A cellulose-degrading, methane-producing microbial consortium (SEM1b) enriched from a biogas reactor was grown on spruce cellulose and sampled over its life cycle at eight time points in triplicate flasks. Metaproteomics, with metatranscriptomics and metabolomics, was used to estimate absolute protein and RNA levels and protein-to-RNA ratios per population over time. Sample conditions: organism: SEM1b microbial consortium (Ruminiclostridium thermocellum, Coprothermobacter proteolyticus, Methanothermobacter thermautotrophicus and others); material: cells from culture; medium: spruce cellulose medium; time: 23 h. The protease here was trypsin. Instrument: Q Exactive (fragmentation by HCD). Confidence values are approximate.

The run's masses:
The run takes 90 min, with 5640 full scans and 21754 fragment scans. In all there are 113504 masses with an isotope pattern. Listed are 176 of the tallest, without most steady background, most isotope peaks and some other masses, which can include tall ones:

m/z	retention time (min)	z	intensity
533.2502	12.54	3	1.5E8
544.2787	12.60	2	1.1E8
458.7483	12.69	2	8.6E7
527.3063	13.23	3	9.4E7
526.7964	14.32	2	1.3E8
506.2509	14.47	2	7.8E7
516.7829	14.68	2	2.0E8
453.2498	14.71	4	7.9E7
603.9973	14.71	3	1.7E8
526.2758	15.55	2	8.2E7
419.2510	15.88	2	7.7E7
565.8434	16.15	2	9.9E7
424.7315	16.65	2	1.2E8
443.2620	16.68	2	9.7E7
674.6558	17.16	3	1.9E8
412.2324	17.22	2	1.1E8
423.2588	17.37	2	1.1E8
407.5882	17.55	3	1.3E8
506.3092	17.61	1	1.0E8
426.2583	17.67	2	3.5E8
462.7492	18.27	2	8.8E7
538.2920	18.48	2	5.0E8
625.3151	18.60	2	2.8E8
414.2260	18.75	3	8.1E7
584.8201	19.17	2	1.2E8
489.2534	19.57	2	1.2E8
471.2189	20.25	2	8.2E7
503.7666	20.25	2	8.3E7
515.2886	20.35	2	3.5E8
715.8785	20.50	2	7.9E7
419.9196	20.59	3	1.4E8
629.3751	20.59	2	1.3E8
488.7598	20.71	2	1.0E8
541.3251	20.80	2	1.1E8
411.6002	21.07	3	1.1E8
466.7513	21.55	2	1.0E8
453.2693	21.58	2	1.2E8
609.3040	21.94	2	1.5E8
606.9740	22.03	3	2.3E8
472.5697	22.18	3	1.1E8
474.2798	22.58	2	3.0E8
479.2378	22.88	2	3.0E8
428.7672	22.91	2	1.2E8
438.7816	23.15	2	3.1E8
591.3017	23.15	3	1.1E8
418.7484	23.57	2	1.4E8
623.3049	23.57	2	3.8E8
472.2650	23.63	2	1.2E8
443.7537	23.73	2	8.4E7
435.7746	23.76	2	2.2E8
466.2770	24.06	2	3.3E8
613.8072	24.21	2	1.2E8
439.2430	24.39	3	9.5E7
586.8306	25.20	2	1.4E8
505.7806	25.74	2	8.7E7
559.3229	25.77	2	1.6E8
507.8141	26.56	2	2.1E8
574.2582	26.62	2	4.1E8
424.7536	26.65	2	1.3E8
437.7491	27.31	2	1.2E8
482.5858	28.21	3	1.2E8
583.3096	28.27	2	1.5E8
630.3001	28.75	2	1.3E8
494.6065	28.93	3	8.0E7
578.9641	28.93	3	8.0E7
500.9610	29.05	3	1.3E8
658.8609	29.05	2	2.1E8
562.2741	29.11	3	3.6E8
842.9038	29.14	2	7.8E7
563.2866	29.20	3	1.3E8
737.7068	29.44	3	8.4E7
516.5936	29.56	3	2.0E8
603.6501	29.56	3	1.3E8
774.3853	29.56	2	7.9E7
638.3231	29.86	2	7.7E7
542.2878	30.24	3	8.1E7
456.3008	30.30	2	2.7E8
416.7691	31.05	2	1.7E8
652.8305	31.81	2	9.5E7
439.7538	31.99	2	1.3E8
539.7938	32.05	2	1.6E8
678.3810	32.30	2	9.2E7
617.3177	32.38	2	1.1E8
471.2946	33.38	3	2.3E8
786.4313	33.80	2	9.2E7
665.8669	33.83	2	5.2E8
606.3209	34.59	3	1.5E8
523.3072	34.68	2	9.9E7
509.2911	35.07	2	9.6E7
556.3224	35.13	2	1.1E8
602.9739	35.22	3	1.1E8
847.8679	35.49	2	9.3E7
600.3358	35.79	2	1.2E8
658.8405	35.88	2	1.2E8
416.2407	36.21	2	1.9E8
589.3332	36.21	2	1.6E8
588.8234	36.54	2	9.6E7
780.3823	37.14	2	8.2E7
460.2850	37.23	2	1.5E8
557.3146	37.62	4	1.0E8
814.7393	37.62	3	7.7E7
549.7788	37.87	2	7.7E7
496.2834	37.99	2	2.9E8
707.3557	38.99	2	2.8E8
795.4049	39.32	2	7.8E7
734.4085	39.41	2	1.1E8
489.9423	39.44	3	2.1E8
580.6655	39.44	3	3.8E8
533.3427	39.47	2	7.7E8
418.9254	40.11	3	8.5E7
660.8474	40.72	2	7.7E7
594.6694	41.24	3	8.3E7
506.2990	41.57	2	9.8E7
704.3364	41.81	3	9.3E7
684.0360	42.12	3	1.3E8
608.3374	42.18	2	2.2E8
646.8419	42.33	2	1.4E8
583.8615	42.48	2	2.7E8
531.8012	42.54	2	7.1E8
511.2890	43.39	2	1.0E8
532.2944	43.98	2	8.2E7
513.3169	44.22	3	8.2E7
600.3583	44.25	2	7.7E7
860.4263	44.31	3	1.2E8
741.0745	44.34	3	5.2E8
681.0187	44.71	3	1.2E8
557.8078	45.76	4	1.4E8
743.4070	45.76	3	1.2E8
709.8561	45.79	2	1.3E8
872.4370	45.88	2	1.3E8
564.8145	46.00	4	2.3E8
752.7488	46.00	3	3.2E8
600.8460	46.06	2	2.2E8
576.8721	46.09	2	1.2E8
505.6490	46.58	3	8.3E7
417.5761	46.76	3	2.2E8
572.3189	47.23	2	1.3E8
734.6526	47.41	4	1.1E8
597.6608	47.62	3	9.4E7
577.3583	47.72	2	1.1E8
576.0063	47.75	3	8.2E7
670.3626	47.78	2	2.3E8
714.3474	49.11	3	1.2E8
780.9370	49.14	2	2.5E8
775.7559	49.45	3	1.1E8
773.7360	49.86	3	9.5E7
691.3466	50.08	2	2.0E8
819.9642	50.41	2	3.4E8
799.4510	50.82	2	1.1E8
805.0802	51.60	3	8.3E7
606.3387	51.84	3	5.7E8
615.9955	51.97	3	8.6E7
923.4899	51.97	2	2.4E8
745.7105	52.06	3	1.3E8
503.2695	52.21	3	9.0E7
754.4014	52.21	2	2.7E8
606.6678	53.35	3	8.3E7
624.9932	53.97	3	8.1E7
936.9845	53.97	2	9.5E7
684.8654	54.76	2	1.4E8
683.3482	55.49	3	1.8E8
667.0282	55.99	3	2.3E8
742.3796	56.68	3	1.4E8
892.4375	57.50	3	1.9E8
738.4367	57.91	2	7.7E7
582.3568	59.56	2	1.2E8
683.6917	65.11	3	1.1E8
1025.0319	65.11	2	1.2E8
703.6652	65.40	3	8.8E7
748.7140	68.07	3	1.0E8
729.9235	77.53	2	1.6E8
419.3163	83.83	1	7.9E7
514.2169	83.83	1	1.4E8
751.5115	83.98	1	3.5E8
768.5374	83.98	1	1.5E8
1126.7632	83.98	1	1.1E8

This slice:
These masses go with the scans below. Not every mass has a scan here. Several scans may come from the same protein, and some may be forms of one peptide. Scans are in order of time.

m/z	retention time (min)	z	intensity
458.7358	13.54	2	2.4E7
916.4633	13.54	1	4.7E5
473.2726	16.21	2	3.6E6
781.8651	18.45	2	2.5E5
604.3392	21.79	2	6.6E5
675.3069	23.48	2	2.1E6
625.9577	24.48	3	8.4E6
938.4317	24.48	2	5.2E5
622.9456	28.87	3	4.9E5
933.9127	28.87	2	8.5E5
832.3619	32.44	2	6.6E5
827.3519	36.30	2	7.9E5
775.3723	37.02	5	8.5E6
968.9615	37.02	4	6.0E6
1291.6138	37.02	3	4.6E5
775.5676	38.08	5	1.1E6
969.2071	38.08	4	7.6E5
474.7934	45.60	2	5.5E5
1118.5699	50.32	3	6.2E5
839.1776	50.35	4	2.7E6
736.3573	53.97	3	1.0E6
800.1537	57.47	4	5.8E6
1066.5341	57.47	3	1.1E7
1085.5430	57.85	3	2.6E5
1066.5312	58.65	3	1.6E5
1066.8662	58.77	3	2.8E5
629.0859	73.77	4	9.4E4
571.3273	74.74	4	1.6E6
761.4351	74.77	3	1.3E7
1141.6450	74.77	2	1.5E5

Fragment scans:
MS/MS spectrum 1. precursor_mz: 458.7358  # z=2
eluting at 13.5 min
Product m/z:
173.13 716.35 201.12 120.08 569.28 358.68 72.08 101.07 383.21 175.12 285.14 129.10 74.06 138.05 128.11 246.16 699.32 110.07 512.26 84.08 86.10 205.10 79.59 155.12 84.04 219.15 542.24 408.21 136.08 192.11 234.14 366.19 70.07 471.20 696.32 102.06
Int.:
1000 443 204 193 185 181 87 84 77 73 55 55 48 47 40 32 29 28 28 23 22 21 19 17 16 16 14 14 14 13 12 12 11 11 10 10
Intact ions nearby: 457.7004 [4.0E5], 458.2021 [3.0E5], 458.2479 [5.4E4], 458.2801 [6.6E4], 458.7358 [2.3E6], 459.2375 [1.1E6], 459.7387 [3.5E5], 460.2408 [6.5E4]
Best match: TVFGEHAR
Est. probability: 99%
Protein: 3-oxoacyl-[acyl-carrier-protein] synthase 2 (Cthe_0932, A3DDY7, Acetivibrio thermocellus)
Fragment matches:
ion	m/z
y1	175.12
y2	246.16
y3	383.21
y4	512.26
y5	569.28
y5^2	285.14
y6	716.35
y6^2	358.68
y7^2	408.21
b2	201.12
y3-17	366.19
y6-17	699.32
a1	74.06
a2	173.13
int. FG	205.10
int. FGEH	471.20
V immonium	72.08
E-18 immonium	84.04
E immonium	102.06
H immonium	110.07
F immonium	120.08

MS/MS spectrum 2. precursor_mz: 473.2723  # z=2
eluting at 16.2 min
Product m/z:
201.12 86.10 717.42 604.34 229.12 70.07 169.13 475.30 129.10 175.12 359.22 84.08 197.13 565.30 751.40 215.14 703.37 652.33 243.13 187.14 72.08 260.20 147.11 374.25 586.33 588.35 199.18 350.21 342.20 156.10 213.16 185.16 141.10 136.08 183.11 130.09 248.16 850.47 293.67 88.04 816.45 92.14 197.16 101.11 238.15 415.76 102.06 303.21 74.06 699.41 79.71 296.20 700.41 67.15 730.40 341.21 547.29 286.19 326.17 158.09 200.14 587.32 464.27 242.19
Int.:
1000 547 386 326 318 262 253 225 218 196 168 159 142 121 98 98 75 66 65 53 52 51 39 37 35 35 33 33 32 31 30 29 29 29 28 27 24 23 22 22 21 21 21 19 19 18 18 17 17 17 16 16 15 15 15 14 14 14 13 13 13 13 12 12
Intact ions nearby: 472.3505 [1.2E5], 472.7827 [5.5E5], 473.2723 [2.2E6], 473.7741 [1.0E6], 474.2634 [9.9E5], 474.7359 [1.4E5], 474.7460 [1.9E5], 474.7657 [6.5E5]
Best match: EVIETARK
Est. probability: 99%
Protein: UDP-glucose 4-epimerase (galE, L7VM12, Thermoclostridium stercorarium)
Fragment matches:
ion	m/z
y1	147.11
y2	303.21
y3	374.25
y4	475.30
y4^2	238.15
y5	604.34
y6	717.42
y6^2	359.22
b2	229.12
b3	342.20
y1-18	129.10
y1-17	130.09
y2-17	286.19
y5-18	586.33
y5-18^2	293.67
y6-18	699.41
y6-18^2	350.21
a1	102.06
a2	201.12
precursor-18^2	464.27
int. VI-28	185.16
int. VI	213.16
int. IE-28	215.14
int. IE	243.13
V immonium	72.08
T immonium	74.06
K-17 immonium	84.08
L/I immonium	86.10
K immonium	101.11

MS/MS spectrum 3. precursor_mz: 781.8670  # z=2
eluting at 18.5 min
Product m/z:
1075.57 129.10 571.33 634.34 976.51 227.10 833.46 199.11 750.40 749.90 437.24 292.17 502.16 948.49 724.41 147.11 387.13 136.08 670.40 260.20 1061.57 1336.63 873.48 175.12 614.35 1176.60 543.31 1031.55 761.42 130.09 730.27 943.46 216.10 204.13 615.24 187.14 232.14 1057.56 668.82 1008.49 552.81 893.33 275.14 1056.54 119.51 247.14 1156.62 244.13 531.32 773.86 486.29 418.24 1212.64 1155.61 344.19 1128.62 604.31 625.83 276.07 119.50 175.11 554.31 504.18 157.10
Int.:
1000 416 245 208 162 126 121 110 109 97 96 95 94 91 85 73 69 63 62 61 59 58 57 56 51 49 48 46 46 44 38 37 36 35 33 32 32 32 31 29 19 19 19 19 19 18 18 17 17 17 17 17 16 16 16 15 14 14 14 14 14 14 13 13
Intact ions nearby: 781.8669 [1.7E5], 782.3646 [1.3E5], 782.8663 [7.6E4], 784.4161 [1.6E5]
Best match: PEC[+57.0215]DLDYVPNKGR
Est. probability: 99%
Protein: 3-oxoacyl-[acyl-carrier-protein] synthase 2 (Cthe_0932, A3DDY7, Acetivibrio thermocellus)
Fragment matches:
ion	m/z
y1	175.12
y2	232.14
y5	571.33
y6	670.40
y7	833.46
y8	948.49
y9	1061.57
y10	1176.60
y11	1336.63
y11^2	668.82
b2	227.10
b3	387.13
b4	502.16
b5	615.24
b6	730.27
b7	893.33
y5-17	554.31
a2	199.11
int. C[+57.0215]DLD	504.18
Y immonium	136.08

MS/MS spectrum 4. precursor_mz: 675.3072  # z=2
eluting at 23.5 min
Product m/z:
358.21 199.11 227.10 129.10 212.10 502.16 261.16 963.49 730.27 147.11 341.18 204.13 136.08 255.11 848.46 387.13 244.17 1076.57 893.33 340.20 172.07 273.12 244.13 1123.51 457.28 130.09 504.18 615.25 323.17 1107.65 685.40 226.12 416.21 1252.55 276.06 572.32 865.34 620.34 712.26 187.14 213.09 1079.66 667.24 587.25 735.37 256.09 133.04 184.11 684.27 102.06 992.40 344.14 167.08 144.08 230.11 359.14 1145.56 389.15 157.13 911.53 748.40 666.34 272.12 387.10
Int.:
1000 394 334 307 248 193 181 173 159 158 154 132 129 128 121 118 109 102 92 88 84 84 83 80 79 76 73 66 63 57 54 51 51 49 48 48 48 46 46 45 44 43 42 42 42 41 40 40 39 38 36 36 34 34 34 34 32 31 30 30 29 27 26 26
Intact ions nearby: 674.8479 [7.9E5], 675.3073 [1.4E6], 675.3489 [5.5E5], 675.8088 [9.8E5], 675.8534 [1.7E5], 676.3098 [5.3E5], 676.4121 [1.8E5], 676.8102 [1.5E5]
Relative to scan 3, this peptide measures about 213.12 Da lighter. Shared peaks include scan 3's b2, b3, b4, b5, b6 and b7. Shifted by that mass: that scan's y5 to 358.21 (y3 here), y6 to 457.28 (y4 here), y7 to 620.34 (y5 here), y8 to 735.37 (y6 here), y11 to 1123.51 (y9 here).
Best match: PEC[+57.0215]DLDYVPNK
Est. probability: 99%
Protein: 3-oxoacyl-[acyl-carrier-protein] synthase 2 (Cthe_0932, A3DDY7, Acetivibrio thermocellus)
Fragment matches:
ion	m/z
y1	147.11
y2	261.16
y3	358.21
y4	457.28
y5	620.34
y6	735.37
y9	1123.51
y10	1252.55
b2	227.10
b3	387.13
b4	502.16
b5	615.25
b6	730.27
b7	893.33
b8	992.40
y1-18	129.10
y1-17	130.09
y2-17	244.13
y3-18	340.20
y3-17	341.18
y7-17^2	416.21
b6-18	712.26
a2	199.11
a3	359.14
a5	587.25
a7	865.34
int. PN-28	184.11
int. PN	212.10
int. C[+57.0215]D	276.06
int. DLD	344.14
int. C[+57.0215]DL	389.15
int. C[+57.0215]DLD	504.18
E immonium	102.06
C(cam) immonium	133.04
Y immonium	136.08

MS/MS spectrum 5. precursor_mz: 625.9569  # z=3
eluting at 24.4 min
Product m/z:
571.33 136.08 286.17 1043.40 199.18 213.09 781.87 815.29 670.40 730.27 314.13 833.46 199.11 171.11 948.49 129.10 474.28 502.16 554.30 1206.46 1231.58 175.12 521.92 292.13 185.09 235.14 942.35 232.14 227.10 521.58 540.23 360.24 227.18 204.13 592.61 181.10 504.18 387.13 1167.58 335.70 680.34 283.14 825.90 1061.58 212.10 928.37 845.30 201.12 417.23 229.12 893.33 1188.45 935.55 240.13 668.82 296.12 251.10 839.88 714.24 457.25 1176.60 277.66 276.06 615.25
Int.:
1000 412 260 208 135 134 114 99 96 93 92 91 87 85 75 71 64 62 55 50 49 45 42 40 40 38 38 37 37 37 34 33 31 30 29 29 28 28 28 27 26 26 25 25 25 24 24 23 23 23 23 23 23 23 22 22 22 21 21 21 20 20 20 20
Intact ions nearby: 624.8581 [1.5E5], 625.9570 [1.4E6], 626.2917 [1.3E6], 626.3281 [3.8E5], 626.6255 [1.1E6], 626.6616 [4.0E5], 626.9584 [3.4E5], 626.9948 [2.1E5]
Relative to scan 3, the neutral mass is about 313.13 Da heavier. Shared peaks include that scan's y2, y5, y6, y7, y8, y9, y10 and y11^2. Shifted by that mass: scan 3's b2 to 540.23 (b5 here), b4 to 815.29 (b7 here), b5 to 928.37 (b8 here), b6 to 1043.40 (b9 here), b7 to 1206.46 (b10 here).
Best match: TPDPEC[+57.0215]DLDYVPNKGR
Est. probability: 98%
Protein: 3-oxoacyl-[acyl-carrier-protein] synthase 2 (Cthe_0932, A3DDY7, Acetivibrio thermocellus)
Fragment matches:
ion	m/z
y1	175.12
y2	232.14
y3	360.24
y4	474.28
y5	571.33
y5^2	286.17
y6	670.40
y6^2	335.70
y7	833.46
y7^2	417.23
y8	948.49
y9	1061.58
y10	1176.60
y11^2	668.82
y13^2	781.87
y13^3	521.58
b2	199.11
b3	314.13
b5	540.23
b7	815.29
b8	928.37
b9	1043.40
b10	1206.46
y4-17	457.25
y5-17	554.30
y5-17^2	277.66
b2-18	181.10
b3-18	296.12
b10-18	1188.45
a2	171.11
int. PD-28	185.09
int. DL-28	201.12
int. PN	212.10
int. PD	213.09
int. PE	227.10
int. DL	229.12
int. C[+57.0215]D	276.06
int. PEC[+57.0215]	387.13
int. DPEC[+57.0215]	502.16
int. C[+57.0215]DLD	504.18
int. PEC[+57.0215]DL	615.25
int. PDPEC[+57.0215]D	714.24
int. PEC[+57.0215]DLD	730.27
Y immonium	136.08
y13^3 isotope	521.92

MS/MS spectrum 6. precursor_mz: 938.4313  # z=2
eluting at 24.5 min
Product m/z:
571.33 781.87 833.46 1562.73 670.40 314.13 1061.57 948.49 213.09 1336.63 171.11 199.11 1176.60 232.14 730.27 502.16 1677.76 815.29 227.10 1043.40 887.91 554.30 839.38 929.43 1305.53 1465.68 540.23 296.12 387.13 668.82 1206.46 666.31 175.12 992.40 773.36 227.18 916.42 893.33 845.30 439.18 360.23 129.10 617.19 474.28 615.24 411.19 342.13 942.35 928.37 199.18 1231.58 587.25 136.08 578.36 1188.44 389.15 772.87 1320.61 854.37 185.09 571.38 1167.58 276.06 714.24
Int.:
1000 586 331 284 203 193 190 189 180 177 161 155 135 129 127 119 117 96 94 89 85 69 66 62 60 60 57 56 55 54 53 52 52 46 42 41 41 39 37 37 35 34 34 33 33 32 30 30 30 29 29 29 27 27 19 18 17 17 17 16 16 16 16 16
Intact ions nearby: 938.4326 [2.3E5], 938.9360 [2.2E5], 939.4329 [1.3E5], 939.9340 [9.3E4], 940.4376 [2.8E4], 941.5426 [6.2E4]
Same neutral mass as scan 5, at another charge and at about the same time. Recurring here: that scan's y5, y6, y7, y8, y9, y10, y11^2 and y13^2.
Best match: TPDPEC[+57.0215]DLDYVPNKGR
Est. probability: 99%
Protein: 3-oxoacyl-[acyl-carrier-protein] synthase 2 (Cthe_0932, A3DDY7, Acetivibrio thermocellus)
Fragment matches:
ion	m/z
y1	175.12
y2	232.14
y3	360.23
y4	474.28
y5	571.33
y6	670.40
y7	833.46
y8	948.49
y9	1061.57
y10	1176.60
y11	1336.63
y11^2	668.82
y12	1465.68
y13	1562.73
y13^2	781.87
y14	1677.76
y14^2	839.38
y15^2	887.91
b2	199.11
b3	314.13
b4	411.19
b5	540.23
b7	815.29
b8	928.37
b9	1043.40
b10	1206.46
b11	1305.53
y5-17	554.30
y13-18^2	772.87
y13-17^2	773.36
b3-18	296.12
a2	171.11
precursor-18^2	929.43
int. PD-28	185.09
int. PD	213.09
int. PE	227.10
int. C[+57.0215]D	276.06
int. DPE	342.13
int. PEC[+57.0215]	387.13
int. C[+57.0215]DL	389.15
int. PDPE	439.18
int. DPEC[+57.0215]	502.16
int. PEC[+57.0215]DL	615.24
int. PDPEC[+57.0215]D	714.24
int. PEC[+57.0215]DLD	730.27
Y immonium	136.08

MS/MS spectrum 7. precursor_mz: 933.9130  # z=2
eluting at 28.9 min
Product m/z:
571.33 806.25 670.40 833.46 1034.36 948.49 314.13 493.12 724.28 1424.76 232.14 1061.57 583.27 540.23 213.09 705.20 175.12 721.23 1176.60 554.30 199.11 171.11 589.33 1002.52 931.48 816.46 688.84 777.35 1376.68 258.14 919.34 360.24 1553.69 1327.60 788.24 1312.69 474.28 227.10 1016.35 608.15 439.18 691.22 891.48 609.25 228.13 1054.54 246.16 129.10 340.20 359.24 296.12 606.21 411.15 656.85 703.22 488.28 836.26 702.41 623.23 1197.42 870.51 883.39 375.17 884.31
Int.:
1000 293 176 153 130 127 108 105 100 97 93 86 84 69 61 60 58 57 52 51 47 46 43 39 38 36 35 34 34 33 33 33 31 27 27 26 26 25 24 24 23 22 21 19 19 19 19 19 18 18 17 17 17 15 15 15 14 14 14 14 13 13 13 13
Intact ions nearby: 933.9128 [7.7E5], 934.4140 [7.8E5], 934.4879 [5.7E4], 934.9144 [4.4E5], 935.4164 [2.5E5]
Compared with scan 6, this peptide measures about 9.04 Da lighter. The peaks in common include that scan's y3, y4, y5, y6, y7, y8, y9 and y10. Shifted by that mass: scan 6's b7 to 806.25, b8 to 919.34, b9 to 1034.36, b10 to 1197.42, y11 to 1327.60.
Best match: TPDPEC[+47.9847]DLDYVPNKGR
Est. probability: 90%
Protein: 3-oxoacyl-[acyl-carrier-protein] synthase 2 (Cthe_0932, A3DDY7, Acetivibrio thermocellus)
Fragment matches:
ion	m/z
y1	175.12
y2	232.14
y3	360.24
y4	474.28
y5	571.33
y6	670.40
y7	833.46
y8	948.49
y9	1061.57
y10	1176.60
y11	1327.60
y13	1553.69
y13^2	777.35
y15^2	883.39
b2	199.11
b3	314.13
b5	540.23
b6	691.22
b7	806.25
b8	919.34
b9	1034.36
b10	1197.42
y5-17	554.30
b3-18	296.12
b7-18	788.24
b9-18	1016.35
a2	171.11
int. PD	213.09
int. PE	227.10
int. PNK	340.20
int. PDPE	439.18
int. DPEC[+47.9847]	493.12
int. PEC[+47.9847]DL	606.21
int. PDPEC[+47.9847]D	705.20
int. PEC[+47.9847]DLD	721.23

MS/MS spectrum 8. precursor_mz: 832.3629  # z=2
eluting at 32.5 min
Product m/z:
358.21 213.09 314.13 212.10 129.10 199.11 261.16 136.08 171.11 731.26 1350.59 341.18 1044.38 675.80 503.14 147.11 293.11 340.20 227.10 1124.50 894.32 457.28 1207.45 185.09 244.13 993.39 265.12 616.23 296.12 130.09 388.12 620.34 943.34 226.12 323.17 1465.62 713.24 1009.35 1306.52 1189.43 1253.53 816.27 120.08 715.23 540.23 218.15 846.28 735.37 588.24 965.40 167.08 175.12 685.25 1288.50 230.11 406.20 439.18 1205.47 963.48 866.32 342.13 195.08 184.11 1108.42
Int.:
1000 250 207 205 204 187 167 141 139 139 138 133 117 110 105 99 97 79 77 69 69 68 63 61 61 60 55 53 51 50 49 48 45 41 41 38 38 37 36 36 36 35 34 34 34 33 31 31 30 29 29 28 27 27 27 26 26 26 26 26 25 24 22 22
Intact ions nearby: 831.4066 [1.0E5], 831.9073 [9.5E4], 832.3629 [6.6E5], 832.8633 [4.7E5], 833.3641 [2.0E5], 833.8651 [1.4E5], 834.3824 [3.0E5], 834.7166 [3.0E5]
Best match: unassigned

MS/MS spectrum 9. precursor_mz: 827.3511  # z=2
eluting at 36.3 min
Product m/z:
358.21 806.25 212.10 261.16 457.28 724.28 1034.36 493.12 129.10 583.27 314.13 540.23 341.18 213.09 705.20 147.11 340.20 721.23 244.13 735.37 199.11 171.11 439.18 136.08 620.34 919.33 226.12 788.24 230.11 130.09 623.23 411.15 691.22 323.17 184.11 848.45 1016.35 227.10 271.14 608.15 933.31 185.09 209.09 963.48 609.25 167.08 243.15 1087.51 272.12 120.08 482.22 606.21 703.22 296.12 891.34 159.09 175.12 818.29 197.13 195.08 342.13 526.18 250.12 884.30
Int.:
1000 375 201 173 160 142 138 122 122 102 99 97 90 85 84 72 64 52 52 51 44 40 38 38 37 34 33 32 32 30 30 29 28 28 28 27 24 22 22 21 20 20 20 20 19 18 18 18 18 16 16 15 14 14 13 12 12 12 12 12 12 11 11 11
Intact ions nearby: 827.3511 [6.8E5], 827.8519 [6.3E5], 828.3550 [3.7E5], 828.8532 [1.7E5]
Relative to scan 7, the neutral mass is about 213.12 Da lighter. The peaks in common include scan 7's b2, b3, b5, b6, b7, b8 and b9. Moved by the same mass: scan 7's y3 to 147.11 (y1 here), y4 to 261.16 (y2 here), y5 to 358.21 (y3 here), y6 to 457.28 (y4 here), y7 to 620.34 (y5 here).
Best match: TPDPEC[+47.9847]DLDYVPNK
Est. probability: 90%
Protein: 3-oxoacyl-[acyl-carrier-protein] synthase 2 (Cthe_0932, A3DDY7, Acetivibrio thermocellus)
Fragment matches:
ion	m/z
y1	147.11
y2	261.16
y3	358.21
y4	457.28
y5	620.34
y6	735.37
y7	848.45
y8	963.48
b2	199.11
b3	314.13
b5	540.23
b6	691.22
b7	806.25
b8	919.33
b9	1034.36
y1-18	129.10
y1-17	130.09
y2-18	243.15
y2-17	244.13
y3-18	340.20
y3-17	341.18
b3-18	296.12
b7-18	788.24
b9-18	1016.35
a2	171.11
a8	891.34
int. PN-28	184.11
int. PD-28	185.09
int. VP	197.13
int. PE-18	209.09
int. PN	212.10
int. PD	213.09
int. PE	227.10
int. DPE	342.13
int. PDPE	439.18
int. DPEC[+47.9847]	493.12
int. PEC[+47.9847]DL	606.21
int. PDPEC[+47.9847]D	705.20
int. PEC[+47.9847]DLD	721.23
Y immonium	136.08

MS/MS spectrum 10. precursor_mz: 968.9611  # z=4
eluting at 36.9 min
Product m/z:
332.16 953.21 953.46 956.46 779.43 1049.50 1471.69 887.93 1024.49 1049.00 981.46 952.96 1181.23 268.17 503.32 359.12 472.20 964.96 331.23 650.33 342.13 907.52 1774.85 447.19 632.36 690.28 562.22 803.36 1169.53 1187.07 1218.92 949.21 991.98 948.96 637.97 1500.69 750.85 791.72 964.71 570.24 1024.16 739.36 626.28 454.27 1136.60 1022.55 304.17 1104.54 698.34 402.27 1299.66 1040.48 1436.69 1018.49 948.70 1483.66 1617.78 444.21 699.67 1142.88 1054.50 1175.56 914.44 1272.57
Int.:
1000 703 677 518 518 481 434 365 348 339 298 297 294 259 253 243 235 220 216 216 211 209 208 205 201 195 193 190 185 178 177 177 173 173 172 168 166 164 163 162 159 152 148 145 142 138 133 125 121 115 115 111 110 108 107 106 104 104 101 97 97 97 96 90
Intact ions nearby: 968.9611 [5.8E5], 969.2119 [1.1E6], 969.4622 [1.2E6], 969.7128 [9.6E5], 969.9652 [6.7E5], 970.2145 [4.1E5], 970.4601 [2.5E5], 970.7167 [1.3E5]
Best match: M[+15.9949]AIDDAGIKPEDIDYINAHGTSTEYNDKFETAAIK
Est. probability: 99%
Protein: 3-oxoacyl-[acyl-carrier-protein] synthase 2 (Cthe_0932, A3DDY7, Acetivibrio thermocellus)
Fragment matches:
ion	m/z
y3	331.23
y4	402.27
y5	503.32
y6	632.36
y7	779.43
y8	907.52
y8^2	454.27
y9	1022.55
y10	1136.60
y11	1299.66
y11^2	650.33
y16	1774.85
y16^2	887.93
y17^2	956.46
y17^3	637.97
y18^2	991.98
y19^2	1049.00
y19^3	699.67
y21^2	1187.07
y21^3	791.72
y26^2	1471.69
y27^3	1024.16
y30^3	1104.54
y31^3	1142.88
y32^3	1181.23
y33^3	1218.92
y33^4	914.44
b3	332.16
b4	447.19
b5	562.22
b7	690.28
b8	803.36
b12	1272.57
b14	1500.69
b14^2	750.85
b18^2	981.46
b27^2	1483.66
y19-17^2	1040.48
b3-64	268.17
b7-64	626.28
b8-64	739.36
b14-64	1436.69
a3	304.17
precursor-64^4	952.96
precursor-17^4	964.71
int. PED	342.13
int. DDAG	359.12
int. PEDID	570.24
precursor-64^4 isotope	953.21
precursor-64^4 2nd isotope	953.46
precursor-17^4 isotope	964.96
y27^3 isotope	1024.49
y19^2 isotope	1049.50

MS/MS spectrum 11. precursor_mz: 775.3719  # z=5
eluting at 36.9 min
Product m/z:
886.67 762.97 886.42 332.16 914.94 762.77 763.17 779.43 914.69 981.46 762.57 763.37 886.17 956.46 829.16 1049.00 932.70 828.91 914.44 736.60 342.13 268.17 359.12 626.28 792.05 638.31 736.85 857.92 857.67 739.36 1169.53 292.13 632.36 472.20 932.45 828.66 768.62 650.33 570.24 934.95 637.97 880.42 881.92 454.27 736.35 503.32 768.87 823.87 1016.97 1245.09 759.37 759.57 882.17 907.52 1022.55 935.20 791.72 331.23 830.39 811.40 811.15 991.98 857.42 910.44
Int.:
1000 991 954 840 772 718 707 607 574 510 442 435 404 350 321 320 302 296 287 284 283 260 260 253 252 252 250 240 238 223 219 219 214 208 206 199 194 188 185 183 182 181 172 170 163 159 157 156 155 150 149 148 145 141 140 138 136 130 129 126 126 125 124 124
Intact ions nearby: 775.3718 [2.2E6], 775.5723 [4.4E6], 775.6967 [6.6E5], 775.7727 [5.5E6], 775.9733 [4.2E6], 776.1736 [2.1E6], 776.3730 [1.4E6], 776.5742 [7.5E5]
The same neutral mass as scan 10, at another charge and at about the same time. Recurring here: scan 10's y8^2, y9, y11^2, y17^2, y17^3, y18^2, y19^2 and y21^3.
Best match: M[+15.9949]AIDDAGIKPEDIDYINAHGTSTEYNDKFETAAIK
Est. probability: 90%
Protein: 3-oxoacyl-[acyl-carrier-protein] synthase 2 (Cthe_0932, A3DDY7, Acetivibrio thermocellus)
Fragment matches:
ion	m/z
y3	331.23
y5	503.32
y6	632.36
y7	779.43
y8	907.52
y8^2	454.27
y9	1022.55
y11^2	650.33
y17^2	956.46
y17^3	637.97
y18^2	991.98
y19^2	1049.00
y21^3	791.72
b3	332.16
b18^2	981.46
b3-64	268.17
b7-64	626.28
b8-64	739.36
b15-17^2	823.87
b16-17^2	880.42
precursor-64^5	762.57
int. PED	342.13
int. DDAG	359.12
int. PEDID	570.24
y17^3 isotope	638.31
precursor-64^5 isotope	762.77
precursor-64^5 2nd isotope	762.97
precursor-64^5 3rd isotope	763.17
y21^3 isotope	792.05

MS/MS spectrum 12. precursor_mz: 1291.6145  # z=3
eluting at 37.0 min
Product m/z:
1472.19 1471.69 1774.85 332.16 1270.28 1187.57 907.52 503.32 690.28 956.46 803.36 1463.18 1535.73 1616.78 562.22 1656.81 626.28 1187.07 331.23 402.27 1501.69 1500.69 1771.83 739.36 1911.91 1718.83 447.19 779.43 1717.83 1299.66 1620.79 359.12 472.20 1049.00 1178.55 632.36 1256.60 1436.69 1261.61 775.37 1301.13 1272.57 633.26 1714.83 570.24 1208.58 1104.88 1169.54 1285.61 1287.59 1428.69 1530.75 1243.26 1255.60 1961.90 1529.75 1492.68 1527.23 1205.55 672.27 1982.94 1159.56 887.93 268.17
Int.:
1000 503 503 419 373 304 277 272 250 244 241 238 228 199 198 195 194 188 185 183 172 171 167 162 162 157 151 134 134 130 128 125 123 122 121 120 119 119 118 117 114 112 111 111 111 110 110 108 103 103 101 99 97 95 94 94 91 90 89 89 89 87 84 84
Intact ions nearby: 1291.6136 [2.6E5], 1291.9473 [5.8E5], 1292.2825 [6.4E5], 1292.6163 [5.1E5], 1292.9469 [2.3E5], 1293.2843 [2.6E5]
Same neutral mass as scan 11, at another charge and at about the same time. The peaks in common include scan 11's b3, y3, y5, y6, y7, y8, y17^2 and y19^2.
Best match: M[+15.9949]AIDDAGIKPEDIDYINAHGTSTEYNDKFETAAIK
Est. probability: 99%
Protein: 3-oxoacyl-[acyl-carrier-protein] synthase 2 (Cthe_0932, A3DDY7, Acetivibrio thermocellus)
Fragment matches:
ion	m/z
y3	331.23
y4	402.27
y5	503.32
y6	632.36
y7	779.43
y8	907.52
y11	1299.66
y12	1428.69
y13	1529.75
y14	1616.78
y15	1717.83
y16	1774.85
y16^2	887.93
y17	1911.91
y17^2	956.46
y18	1982.94
y19^2	1049.00
y21^2	1187.07
y23^2	1301.13
y26^2	1471.69
y27^2	1535.73
y29^2	1620.79
b3	332.16
b4	447.19
b5	562.22
b6	633.26
b7	690.28
b8	803.36
b12	1272.57
b14	1500.69
b18	1961.90
b24^2	1287.59
y21-17^2	1178.55
y26-17^2	1463.18
y27-17^2	1527.23
b3-64	268.17
b7-64	626.28
b7-18	672.27
b8-64	739.36
b12-64	1208.58
b14-64	1436.69
a8	775.37
precursor-64^3	1270.28
precursor-18^3	1285.61
int. DDAG	359.12
int. PEDID	570.24
y21^2 isotope	1187.57
y26^2 isotope	1472.19
b14 isotope	1501.69
y13 isotope	1530.75
y15 isotope	1718.83

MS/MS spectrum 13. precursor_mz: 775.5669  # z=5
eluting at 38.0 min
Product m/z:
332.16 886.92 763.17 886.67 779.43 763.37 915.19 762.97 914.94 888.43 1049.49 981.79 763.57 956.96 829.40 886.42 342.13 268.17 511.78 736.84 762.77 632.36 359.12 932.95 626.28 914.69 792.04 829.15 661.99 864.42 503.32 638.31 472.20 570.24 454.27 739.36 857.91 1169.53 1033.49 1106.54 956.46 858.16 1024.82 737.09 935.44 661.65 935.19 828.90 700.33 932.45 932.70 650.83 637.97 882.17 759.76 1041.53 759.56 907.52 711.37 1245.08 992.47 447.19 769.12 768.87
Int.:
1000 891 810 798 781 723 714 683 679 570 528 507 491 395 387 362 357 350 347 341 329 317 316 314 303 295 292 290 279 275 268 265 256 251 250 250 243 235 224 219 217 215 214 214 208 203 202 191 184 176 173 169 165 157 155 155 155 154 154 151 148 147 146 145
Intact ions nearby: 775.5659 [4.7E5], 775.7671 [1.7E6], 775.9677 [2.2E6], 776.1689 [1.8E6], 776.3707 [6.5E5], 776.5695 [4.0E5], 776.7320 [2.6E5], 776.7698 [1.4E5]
Against scan 11, this peptide measures about 0.98 Da heavier. Recurring here: scan 11's b3, y5, y6, y7, y8 and y8^2. Shifted by that mass, divided by the ion's charge: scan 11's y11^2 to 650.83, y17^2 to 956.96, y17^3 to 638.31, y18^2 to 992.47, y19^2 to 1049.49.
Best match: M[+15.9949]AIDDAGIKPEDIDYINAHGTSTEYN[+0.9840]DKFETAAIK
Est. probability: 85%
Protein: 3-oxoacyl-[acyl-carrier-protein] synthase 2 (Cthe_0932, A3DDY7, Acetivibrio thermocellus)
Fragment matches:
ion	m/z
y5	503.32
y6	632.36
y7	779.43
y8	907.52
y8^2	454.27
y9^2	511.78
y11^2	650.83
y16^2	888.43
y17^2	956.96
y17^3	638.31
y18^2	992.47
y18^3	661.99
y19^2	1049.49
y21^3	792.04
y22^2	1245.08
y26^3	981.79
b3	332.16
b4	447.19
b19^3	700.33
b3-64	268.17
b7-64	626.28
b8-64	739.36
precursor-64^5	762.77
int. PED	342.13
int. DDAG	359.12
int. PEDID	570.24
precursor-64^5 isotope	762.97
precursor-64^5 2nd isotope	763.17
precursor-64^5 3rd isotope	763.37

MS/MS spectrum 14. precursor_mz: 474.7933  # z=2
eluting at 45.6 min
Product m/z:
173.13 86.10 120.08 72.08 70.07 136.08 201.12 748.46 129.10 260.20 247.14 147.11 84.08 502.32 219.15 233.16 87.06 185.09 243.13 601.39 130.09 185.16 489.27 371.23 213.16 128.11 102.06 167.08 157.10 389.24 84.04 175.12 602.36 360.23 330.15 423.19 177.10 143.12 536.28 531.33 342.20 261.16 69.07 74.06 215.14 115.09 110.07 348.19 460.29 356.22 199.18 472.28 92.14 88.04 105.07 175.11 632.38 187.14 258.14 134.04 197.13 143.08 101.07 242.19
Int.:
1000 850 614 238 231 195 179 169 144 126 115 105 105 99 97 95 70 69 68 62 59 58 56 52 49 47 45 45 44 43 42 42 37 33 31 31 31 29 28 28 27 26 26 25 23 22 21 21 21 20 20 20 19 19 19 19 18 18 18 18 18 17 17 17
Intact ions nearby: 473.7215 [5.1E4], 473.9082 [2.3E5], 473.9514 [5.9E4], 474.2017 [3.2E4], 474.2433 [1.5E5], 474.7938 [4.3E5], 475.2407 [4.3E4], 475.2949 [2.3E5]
Best match: SIFVIELK
Est. probability: 99%
Protein: High-affinity branched-chain amino acid ABC transporter systemsubstrate binding protein LivK (livK, L7VNG0, Thermoclostridium stercorarium)
Fragment matches:
ion	m/z
y1	147.11
y2	260.20
y3	389.24
y4	502.32
y5	601.39
y6	748.46
b2	201.12
b3	348.19
y1-18	129.10
y1-17	130.09
y2-18	242.19
y3-18	371.23
a2	173.13
int. VI-28	185.16
int. VI	213.16
int. IE-28	215.14
int. FV-28	219.15
int. IF-28	233.16
int. IE	243.13
int. FV	247.14
int. IF	261.16
int. VIE	342.20
int. IEL	356.22
int. IFV	360.23
int. FVIE	489.27
V immonium	72.08
E-18 immonium	84.04
K-17 immonium	84.08
L/I immonium	86.10
E immonium	102.06
F immonium	120.08

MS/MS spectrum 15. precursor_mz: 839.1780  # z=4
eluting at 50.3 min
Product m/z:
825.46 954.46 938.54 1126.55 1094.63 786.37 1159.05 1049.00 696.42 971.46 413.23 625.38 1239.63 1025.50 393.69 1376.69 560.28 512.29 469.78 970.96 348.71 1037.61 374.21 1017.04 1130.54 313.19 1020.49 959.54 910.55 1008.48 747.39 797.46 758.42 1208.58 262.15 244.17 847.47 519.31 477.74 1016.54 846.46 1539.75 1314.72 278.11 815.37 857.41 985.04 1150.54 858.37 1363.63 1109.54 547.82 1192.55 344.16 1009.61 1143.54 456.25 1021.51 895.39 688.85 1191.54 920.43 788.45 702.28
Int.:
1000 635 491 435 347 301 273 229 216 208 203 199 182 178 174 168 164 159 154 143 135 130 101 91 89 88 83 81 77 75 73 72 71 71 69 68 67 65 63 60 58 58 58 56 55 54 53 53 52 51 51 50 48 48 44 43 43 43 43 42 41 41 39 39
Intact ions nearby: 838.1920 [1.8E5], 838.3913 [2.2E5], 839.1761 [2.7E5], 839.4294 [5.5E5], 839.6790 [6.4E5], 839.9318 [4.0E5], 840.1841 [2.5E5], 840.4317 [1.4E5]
Best match: RGANILAEIVGYGVTNDAYHITAPAPEGEGAAR
Est. probability: 99%
Protein: 3-oxoacyl-[acyl-carrier-protein] synthase 2 (Cthe_0932, A3DDY7, Acetivibrio thermocellus)
Fragment matches:
ion	m/z
y4	374.21
y6	560.28
y8	786.37
y8^2	393.69
y9	857.41
y10	954.46
y10^2	477.74
y11	1025.50
y12	1126.55
y13	1239.63
y14	1376.69
y14^2	688.85
y15	1539.75
y18^2	920.43
y19^2	970.96
y20^2	1020.49
y21^2	1049.00
y22^2	1130.54
y23^2	1159.05
y24^2	1208.58
b5	512.29
b6	625.38
b6^2	313.19
b7	696.42
b7^2	348.71
b8	825.46
b8^2	413.23
b9	938.54
b9^2	469.78
b10	1037.61
b10^2	519.31
b11	1094.63
b11^2	547.82
b13	1314.72
y11-17	1008.48
y23-17^2	1150.54
a8	797.46
a9	910.55
a10	1009.61
int. GYG	278.11
y19^2 isotope	971.46

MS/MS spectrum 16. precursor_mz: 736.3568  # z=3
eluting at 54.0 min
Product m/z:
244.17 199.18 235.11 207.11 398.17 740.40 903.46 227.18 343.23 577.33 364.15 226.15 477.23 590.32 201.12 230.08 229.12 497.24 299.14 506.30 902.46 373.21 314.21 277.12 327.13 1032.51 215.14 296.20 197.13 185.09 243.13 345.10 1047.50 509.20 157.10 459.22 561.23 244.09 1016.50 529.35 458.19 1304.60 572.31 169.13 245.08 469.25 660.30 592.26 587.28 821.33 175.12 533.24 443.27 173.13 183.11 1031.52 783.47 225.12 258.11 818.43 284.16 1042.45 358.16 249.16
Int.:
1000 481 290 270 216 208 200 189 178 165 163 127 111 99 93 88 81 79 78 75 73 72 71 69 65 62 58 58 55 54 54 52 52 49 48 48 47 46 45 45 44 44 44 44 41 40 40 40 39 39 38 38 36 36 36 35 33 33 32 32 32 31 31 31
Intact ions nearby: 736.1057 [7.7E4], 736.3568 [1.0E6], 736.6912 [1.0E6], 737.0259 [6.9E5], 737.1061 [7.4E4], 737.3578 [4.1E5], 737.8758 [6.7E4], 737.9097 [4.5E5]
Best match: none found

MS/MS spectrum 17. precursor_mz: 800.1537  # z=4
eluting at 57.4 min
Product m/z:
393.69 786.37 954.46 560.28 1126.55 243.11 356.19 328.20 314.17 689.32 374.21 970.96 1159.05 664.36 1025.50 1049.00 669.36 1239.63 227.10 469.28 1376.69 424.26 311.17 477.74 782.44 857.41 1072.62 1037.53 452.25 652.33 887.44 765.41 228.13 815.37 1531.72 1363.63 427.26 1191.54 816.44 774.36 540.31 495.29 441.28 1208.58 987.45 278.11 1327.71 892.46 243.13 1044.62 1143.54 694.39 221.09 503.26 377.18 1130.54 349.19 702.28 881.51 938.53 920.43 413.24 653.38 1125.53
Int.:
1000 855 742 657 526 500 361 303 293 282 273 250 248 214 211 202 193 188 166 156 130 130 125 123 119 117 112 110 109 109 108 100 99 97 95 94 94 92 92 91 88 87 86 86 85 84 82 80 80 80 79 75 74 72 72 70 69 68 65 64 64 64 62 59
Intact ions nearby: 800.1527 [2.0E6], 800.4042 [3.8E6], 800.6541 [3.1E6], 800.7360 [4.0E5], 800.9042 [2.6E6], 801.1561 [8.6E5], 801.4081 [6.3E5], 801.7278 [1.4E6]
Compared with scan 15, this peptide measures about 156.10 Da lighter. Recurring here: that scan's y13, y14, y18^2, y19^2, y21^2, y22^2, y23^2 and y24^2. Moved by the same mass: scan 15's b5 to 356.19 (b4 here), b6 to 469.28 (b5 here), b7 to 540.31 (b6 here), b8 to 669.36 (b7 here), b9 to 782.44 (b8 here).
Best match: GANILAEIVGYGVTNDAYHITAPAPEGEGAAR
Est. probability: 99%
Protein: 3-oxoacyl-[acyl-carrier-protein] synthase 2 (Cthe_0932, A3DDY7, Acetivibrio thermocellus)
Fragment matches:
ion	m/z
y4	374.21
y5	503.26
y6	560.28
y7	689.32
y8	786.37
y8^2	393.69
y9	857.41
y10	954.46
y10^2	477.74
y11	1025.50
y12	1126.55
y13	1239.63
y14	1376.69
y18^2	920.43
y19^2	970.96
y21^2	1049.00
y22^2	1130.54
y23^2	1159.05
y24^2	1208.58
b3	243.11
b4	356.19
b5	469.28
b6	540.31
b7	669.36
b8	782.44
b9	881.51
b10	938.53
b5-17	452.25
b7-17	652.33
b8-17	765.41
a4	328.20
a5	441.28
int. GY	221.09
int. PE	227.10
int. NI	228.13
int. EI	243.13
int. GYG	278.11
int. LAE	314.17
int. VGYG	377.18
int. AEIV	413.24
int. ILAE	427.26

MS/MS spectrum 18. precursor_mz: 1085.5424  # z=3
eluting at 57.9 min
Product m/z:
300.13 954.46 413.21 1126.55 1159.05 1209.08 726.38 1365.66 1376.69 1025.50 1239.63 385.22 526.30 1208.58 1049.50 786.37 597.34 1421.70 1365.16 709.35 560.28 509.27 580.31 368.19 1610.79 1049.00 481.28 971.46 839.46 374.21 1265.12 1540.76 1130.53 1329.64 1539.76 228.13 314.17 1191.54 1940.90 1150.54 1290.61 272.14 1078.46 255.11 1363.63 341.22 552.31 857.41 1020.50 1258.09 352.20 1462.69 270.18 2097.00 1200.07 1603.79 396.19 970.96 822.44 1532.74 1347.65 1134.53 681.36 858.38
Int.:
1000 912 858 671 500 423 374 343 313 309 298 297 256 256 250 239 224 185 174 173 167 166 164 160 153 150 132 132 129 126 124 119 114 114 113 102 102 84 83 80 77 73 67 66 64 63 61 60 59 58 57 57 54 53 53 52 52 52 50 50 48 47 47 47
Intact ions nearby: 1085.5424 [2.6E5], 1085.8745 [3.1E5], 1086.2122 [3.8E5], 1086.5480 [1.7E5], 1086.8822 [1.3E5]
Best match: [+57.0215]-GANILAEIVGYGVTNDAYHITAPAPEGEGAAR
Est. probability: 40%
Protein: 3-oxoacyl-[acyl-carrier-protein] synthase 2 (Cthe_0932, A3DDY7, Acetivibrio thermocellus), if the peptide is right
Fragment matches:
ion	m/z
y4	374.21
y6	560.28
y8	786.37
y9	857.41
y10	954.46
y11	1025.50
y12	1126.55
y13	1239.63
y14	1376.69
y15	1539.76
y16	1610.79
y19	1940.90
y19^2	970.96
y20^2	1020.50
y21	2097.00
y21^2	1049.00
y22^2	1130.53
y23^2	1159.05
y24^2	1208.58
y25^2	1265.12
y26^2	1329.64
y27^2	1365.16
y28^2	1421.70
b3	300.13
b4	413.21
b5	526.30
b6	597.34
b7	726.38
b8	839.46
b31^2	1540.76
y23-17^2	1150.54
y24-17^2	1200.07
b4-17	396.19
b5-17	509.27
b6-17	580.31
b7-17	709.35
b8-17	822.44
a3	272.14
a4	385.22
int. NI	228.13
int. IVG	270.18
int. LAE	314.17
int. NIL	341.22
int. HIT	352.20
y21^2 isotope	1049.50
y24^2 isotope	1209.08
y27^2 isotope	1365.66

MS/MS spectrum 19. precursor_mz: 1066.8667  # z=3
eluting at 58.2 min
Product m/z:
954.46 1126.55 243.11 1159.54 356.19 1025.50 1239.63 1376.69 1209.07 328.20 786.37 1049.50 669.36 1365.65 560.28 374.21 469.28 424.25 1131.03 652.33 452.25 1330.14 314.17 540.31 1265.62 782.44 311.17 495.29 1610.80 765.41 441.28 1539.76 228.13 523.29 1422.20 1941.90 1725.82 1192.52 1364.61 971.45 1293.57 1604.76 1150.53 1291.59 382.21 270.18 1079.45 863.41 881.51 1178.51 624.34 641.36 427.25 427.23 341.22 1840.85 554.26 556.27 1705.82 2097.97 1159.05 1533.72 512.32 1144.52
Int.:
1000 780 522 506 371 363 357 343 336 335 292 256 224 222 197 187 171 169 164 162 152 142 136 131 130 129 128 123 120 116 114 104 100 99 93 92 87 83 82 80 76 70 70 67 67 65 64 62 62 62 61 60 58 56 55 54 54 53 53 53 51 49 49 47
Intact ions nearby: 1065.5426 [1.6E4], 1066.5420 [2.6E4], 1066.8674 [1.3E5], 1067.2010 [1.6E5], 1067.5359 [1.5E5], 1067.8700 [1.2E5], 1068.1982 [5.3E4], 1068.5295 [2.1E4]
Relative to scan 17, this peptide measures about 0.99 Da heavier. The peaks in common include that scan's y4, y6, y8, y10, y11, y12, y13 and y14. Shifted by that mass, divided by the ion's charge: that scan's y19^2 to 971.45, y21^2 to 1049.50, y22^2 to 1131.03, y23^2 to 1159.54, y24^2 to 1209.07.
Best match: GANILAEIVGYGVTN[+0.9840]DAYHITAPAPEGEGAAR
Est. probability: 98%
Protein: 3-oxoacyl-[acyl-carrier-protein] synthase 2 (Cthe_0932, A3DDY7, Acetivibrio thermocellus)
Fragment matches:
ion	m/z
y4	374.21
y6	560.28
y8	786.37
y10	954.46
y11	1025.50
y12	1126.55
y13	1239.63
y14	1376.69
y15	1539.76
y16	1610.80
y17	1725.82
y17^2	863.41
y18	1840.85
y19	1941.90
y19^2	971.45
y21	2097.97
y21^2	1049.50
y22^2	1131.03
y23^2	1159.54
y24^2	1209.07
y25^2	1265.62
y26^2	1330.14
y27^2	1365.65
y28^2	1422.20
b3	243.11
b4	356.19
b5	469.28
b6	540.31
b7	669.36
b8	782.44
b9	881.51
y23-18^2	1150.53
b5-17	452.25
b6-17	523.29
b7-17	652.33
b8-17	765.41
a4	328.20
a5	441.28
a6	512.32
a7	641.36
int. NI	228.13
int. IVG	270.18
int. LAE	314.17
int. NIL	341.22

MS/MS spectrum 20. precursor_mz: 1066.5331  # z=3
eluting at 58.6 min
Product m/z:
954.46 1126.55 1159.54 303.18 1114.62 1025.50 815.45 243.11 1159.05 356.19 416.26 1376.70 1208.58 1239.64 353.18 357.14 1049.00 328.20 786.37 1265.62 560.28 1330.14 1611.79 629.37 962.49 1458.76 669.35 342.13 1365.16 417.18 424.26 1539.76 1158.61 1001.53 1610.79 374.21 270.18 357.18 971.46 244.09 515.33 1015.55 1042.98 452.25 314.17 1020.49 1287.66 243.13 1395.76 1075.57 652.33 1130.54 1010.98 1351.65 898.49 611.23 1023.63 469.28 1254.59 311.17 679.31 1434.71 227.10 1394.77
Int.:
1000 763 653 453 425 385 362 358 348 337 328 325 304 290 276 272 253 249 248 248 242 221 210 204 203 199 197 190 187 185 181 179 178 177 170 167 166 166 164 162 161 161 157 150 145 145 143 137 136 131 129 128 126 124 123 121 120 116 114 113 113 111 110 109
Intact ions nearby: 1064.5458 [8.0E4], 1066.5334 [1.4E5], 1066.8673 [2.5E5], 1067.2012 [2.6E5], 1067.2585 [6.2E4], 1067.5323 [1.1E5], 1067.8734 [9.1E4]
Same neutral mass as scan 17, in a different charge state. Recurring here: that scan's y11, y12, y13, y14, y21^2, y22^2, y23^2 and y24^2.
Best match: GANILAEIVGYGVTNDAYHITAPAPEGEGAAR
Est. probability: 99%
Protein: 3-oxoacyl-[acyl-carrier-protein] synthase 2 (Cthe_0932, A3DDY7, Acetivibrio thermocellus)
Fragment matches:
ion	m/z
y4	374.21
y6	560.28
y8	786.37
y10	954.46
y11	1025.50
y12	1126.55
y13	1239.64
y14	1376.70
y15	1539.76
y16	1610.79
y20^2	1020.49
y21^2	1049.00
y22^2	1130.54
y23^2	1159.05
y24^2	1208.58
y27^2	1365.16
b3	243.11
b4	356.19
b5	469.28
b7	669.35
b12	1158.61
b5-17	452.25
b7-17	652.33
a4	328.20
int. PE	227.10
int. EI	243.13
int. GEG	244.09
int. IVG	270.18
int. LAE	314.17
y23^2 isotope	1159.54
y16 isotope	1611.79

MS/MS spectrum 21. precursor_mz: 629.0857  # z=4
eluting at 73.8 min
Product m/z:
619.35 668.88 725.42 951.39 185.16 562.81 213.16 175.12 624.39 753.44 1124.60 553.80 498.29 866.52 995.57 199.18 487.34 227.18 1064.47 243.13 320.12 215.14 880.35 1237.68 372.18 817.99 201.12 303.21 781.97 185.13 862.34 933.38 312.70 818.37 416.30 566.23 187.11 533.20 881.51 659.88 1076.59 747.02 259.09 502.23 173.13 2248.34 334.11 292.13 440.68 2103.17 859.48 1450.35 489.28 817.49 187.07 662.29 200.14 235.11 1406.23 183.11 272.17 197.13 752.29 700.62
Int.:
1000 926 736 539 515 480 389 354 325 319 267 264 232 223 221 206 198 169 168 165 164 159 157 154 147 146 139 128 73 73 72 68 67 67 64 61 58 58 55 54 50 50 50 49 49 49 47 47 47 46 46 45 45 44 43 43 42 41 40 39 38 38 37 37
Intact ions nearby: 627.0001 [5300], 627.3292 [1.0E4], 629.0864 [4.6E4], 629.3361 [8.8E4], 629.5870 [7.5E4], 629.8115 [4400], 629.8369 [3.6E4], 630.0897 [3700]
Best match: N[+0.9840]GFVM[+15.9949]GEGAAILVLEELEHALKR
Est. probability: 98%
Protein: 3-oxoacyl-[acyl-carrier-protein] synthase 2 (Cthe_0932, A3DDY7, Acetivibrio thermocellus)
Fragment matches:
ion	m/z
y1	175.12
y2	303.21
y3	416.30
y4	487.34
y5	624.39
y5^2	312.70
y6	753.44
y7	866.52
y8	995.57
y8^2	498.29
y9	1124.60
y9^2	562.81
y10	1237.68
y10^2	619.35
y11^2	668.88
y12^2	725.42
y13^2	781.97
y14^2	817.49
y16^2	881.51
b3	320.12
b5	566.23
b7	752.29
b9	880.35
b10	951.39
b11	1064.47
y3-17^2	200.14
y8-18^2	489.28
y9-18^2	553.80
y11-18^2	659.88
b5-64	502.23
b9-18	862.34
b10-18	933.38
a3	292.13
int. AI	185.13
int. LV-28	185.16
int. GE	187.07
int. IL-28	199.18
int. LV	213.16
int. LE-28	215.14
int. IL	227.18
int. LE	243.13
int. EE	259.09
int. M[+15.9949]GE	334.11
int. LEE	372.18

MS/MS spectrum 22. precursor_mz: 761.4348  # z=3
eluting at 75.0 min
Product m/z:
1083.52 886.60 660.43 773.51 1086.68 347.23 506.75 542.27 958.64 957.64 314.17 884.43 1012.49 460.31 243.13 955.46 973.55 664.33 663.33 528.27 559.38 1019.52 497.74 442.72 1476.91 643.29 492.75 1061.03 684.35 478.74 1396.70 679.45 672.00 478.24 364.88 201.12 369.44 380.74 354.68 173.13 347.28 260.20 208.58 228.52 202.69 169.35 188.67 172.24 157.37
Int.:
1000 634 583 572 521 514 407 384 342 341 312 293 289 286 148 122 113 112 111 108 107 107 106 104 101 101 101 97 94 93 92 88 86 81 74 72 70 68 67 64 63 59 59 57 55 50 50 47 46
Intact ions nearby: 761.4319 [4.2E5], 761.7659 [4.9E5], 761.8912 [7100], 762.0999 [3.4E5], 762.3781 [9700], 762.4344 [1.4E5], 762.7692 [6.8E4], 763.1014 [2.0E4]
Best match: SM[+15.9949]TGHLLGAAGAIEAIITVLSIK
Est. probability: 99%
Protein: 3-oxoacyl-[acyl-carrier-protein] synthase 2 (Cthe_0932, A3DDY7, Acetivibrio thermocellus)
Fragment matches:
ion	m/z
y2	260.20
y3	347.23
y4	460.31
y5	559.38
y6	660.43
y7	773.51
y8	886.60
y9	957.64
y10	1086.68
b6	643.29
b9	884.43
b9^2	442.72
b10	955.46
b10^2	478.24
b11	1012.49
b11^2	506.75
b12	1083.52
b12^2	542.27
b14^2	663.33
b15	1396.70
b11-18^2	497.74
int. TV-28	173.13
int. TV	201.12
int. IE	243.13
int. AIE	314.17
b10^2 isotope	478.74
y9 isotope	958.64

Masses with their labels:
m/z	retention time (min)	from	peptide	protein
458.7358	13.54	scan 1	TVFGEHAR	3-oxoacyl-[acyl-carrier-protein] synthase 2 (A3DDY7)
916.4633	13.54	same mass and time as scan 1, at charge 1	TVFGEHAR	3-oxoacyl-[acyl-carrier-protein] synthase 2 (A3DDY7)
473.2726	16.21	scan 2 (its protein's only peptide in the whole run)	EVIETARK	galE (rests on one peptide)
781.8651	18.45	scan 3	PEC[+57.0215]DLDYVPNKGR	3-oxoacyl-[acyl-carrier-protein] synthase 2 (A3DDY7)
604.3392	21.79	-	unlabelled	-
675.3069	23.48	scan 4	PEC[+57.0215]DLDYVPNK	3-oxoacyl-[acyl-carrier-protein] synthase 2 (A3DDY7)
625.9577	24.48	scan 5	TPDPEC[+57.0215]DLDYVPNKGR	3-oxoacyl-[acyl-carrier-protein] synthase 2 (A3DDY7)
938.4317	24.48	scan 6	TPDPEC[+57.0215]DLDYVPNKGR	3-oxoacyl-[acyl-carrier-protein] synthase 2 (A3DDY7)
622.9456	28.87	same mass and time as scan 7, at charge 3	TPDPEC[+47.9847]DLDYVPNKGR	3-oxoacyl-[acyl-carrier-protein] synthase 2 (A3DDY7)
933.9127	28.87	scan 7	TPDPEC[+47.9847]DLDYVPNKGR	3-oxoacyl-[acyl-carrier-protein] synthase 2 (A3DDY7)
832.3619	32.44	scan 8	unlabelled	-
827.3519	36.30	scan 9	TPDPEC[+47.9847]DLDYVPNK	3-oxoacyl-[acyl-carrier-protein] synthase 2 (A3DDY7)
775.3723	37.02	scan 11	M[+15.9949]AIDDAGIKPEDIDYINAHGTSTEYNDKFETAAIK	3-oxoacyl-[acyl-carrier-protein] synthase 2 (A3DDY7)
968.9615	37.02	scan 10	M[+15.9949]AIDDAGIKPEDIDYINAHGTSTEYNDKFETAAIK	3-oxoacyl-[acyl-carrier-protein] synthase 2 (A3DDY7)
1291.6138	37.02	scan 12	M[+15.9949]AIDDAGIKPEDIDYINAHGTSTEYNDKFETAAIK	3-oxoacyl-[acyl-carrier-protein] synthase 2 (A3DDY7)
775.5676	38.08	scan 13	M[+15.9949]AIDDAGIKPEDIDYINAHGTSTEYN[+0.9840]DKFETAAIK	3-oxoacyl-[acyl-carrier-protein] synthase 2 (A3DDY7)
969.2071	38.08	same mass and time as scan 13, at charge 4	M[+15.9949]AIDDAGIKPEDIDYINAHGTSTEYN[+0.9840]DKFETAAIK	3-oxoacyl-[acyl-carrier-protein] synthase 2 (A3DDY7)
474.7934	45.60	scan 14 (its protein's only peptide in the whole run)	SIFVIELK	livK (rests on one peptide)
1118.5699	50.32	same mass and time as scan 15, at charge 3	RGANILAEIVGYGVTNDAYHITAPAPEGEGAAR	3-oxoacyl-[acyl-carrier-protein] synthase 2 (A3DDY7)
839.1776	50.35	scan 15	RGANILAEIVGYGVTNDAYHITAPAPEGEGAAR	3-oxoacyl-[acyl-carrier-protein] synthase 2 (A3DDY7)
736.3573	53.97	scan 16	unlabelled	-
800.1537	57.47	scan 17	GANILAEIVGYGVTNDAYHITAPAPEGEGAAR	3-oxoacyl-[acyl-carrier-protein] synthase 2 (A3DDY7)
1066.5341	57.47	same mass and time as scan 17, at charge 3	GANILAEIVGYGVTNDAYHITAPAPEGEGAAR	3-oxoacyl-[acyl-carrier-protein] synthase 2 (A3DDY7)
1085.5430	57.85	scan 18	[+57.0215]-GANILAEIVGYGVTNDAYHITAPAPEGEGAAR (only a guess)	3-oxoacyl-[acyl-carrier-protein] synthase 2 (A3DDY7), if the peptide is right
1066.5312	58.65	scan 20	GANILAEIVGYGVTNDAYHITAPAPEGEGAAR	3-oxoacyl-[acyl-carrier-protein] synthase 2 (A3DDY7)
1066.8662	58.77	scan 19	GANILAEIVGYGVTN[+0.9840]DAYHITAPAPEGEGAAR	3-oxoacyl-[acyl-carrier-protein] synthase 2 (A3DDY7)
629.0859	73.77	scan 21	N[+0.9840]GFVM[+15.9949]GEGAAILVLEELEHALKR	3-oxoacyl-[acyl-carrier-protein] synthase 2 (A3DDY7)
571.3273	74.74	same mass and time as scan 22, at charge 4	SM[+15.9949]TGHLLGAAGAIEAIITVLSIK	3-oxoacyl-[acyl-carrier-protein] synthase 2 (A3DDY7)
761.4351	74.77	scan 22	SM[+15.9949]TGHLLGAAGAIEAIITVLSIK	3-oxoacyl-[acyl-carrier-protein] synthase 2 (A3DDY7)
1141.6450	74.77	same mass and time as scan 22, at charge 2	SM[+15.9949]TGHLLGAAGAIEAIITVLSIK	3-oxoacyl-[acyl-carrier-protein] synthase 2 (A3DDY7)

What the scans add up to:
- Scans 1, 3, 4, 5, 6, 7, 9, 10, 11, 12, 13, 15, 17, 19, 20, 21 and 22: 10 peptides of 3-oxoacyl-[acyl-carrier-protein] synthase 2 (Cthe_0932, A3DDY7, Acetivibrio thermocellus). These scans cover residues 226-280, 284-326, 335-357 and 369-384 of its 411 residues. Scan 18 may belong here too.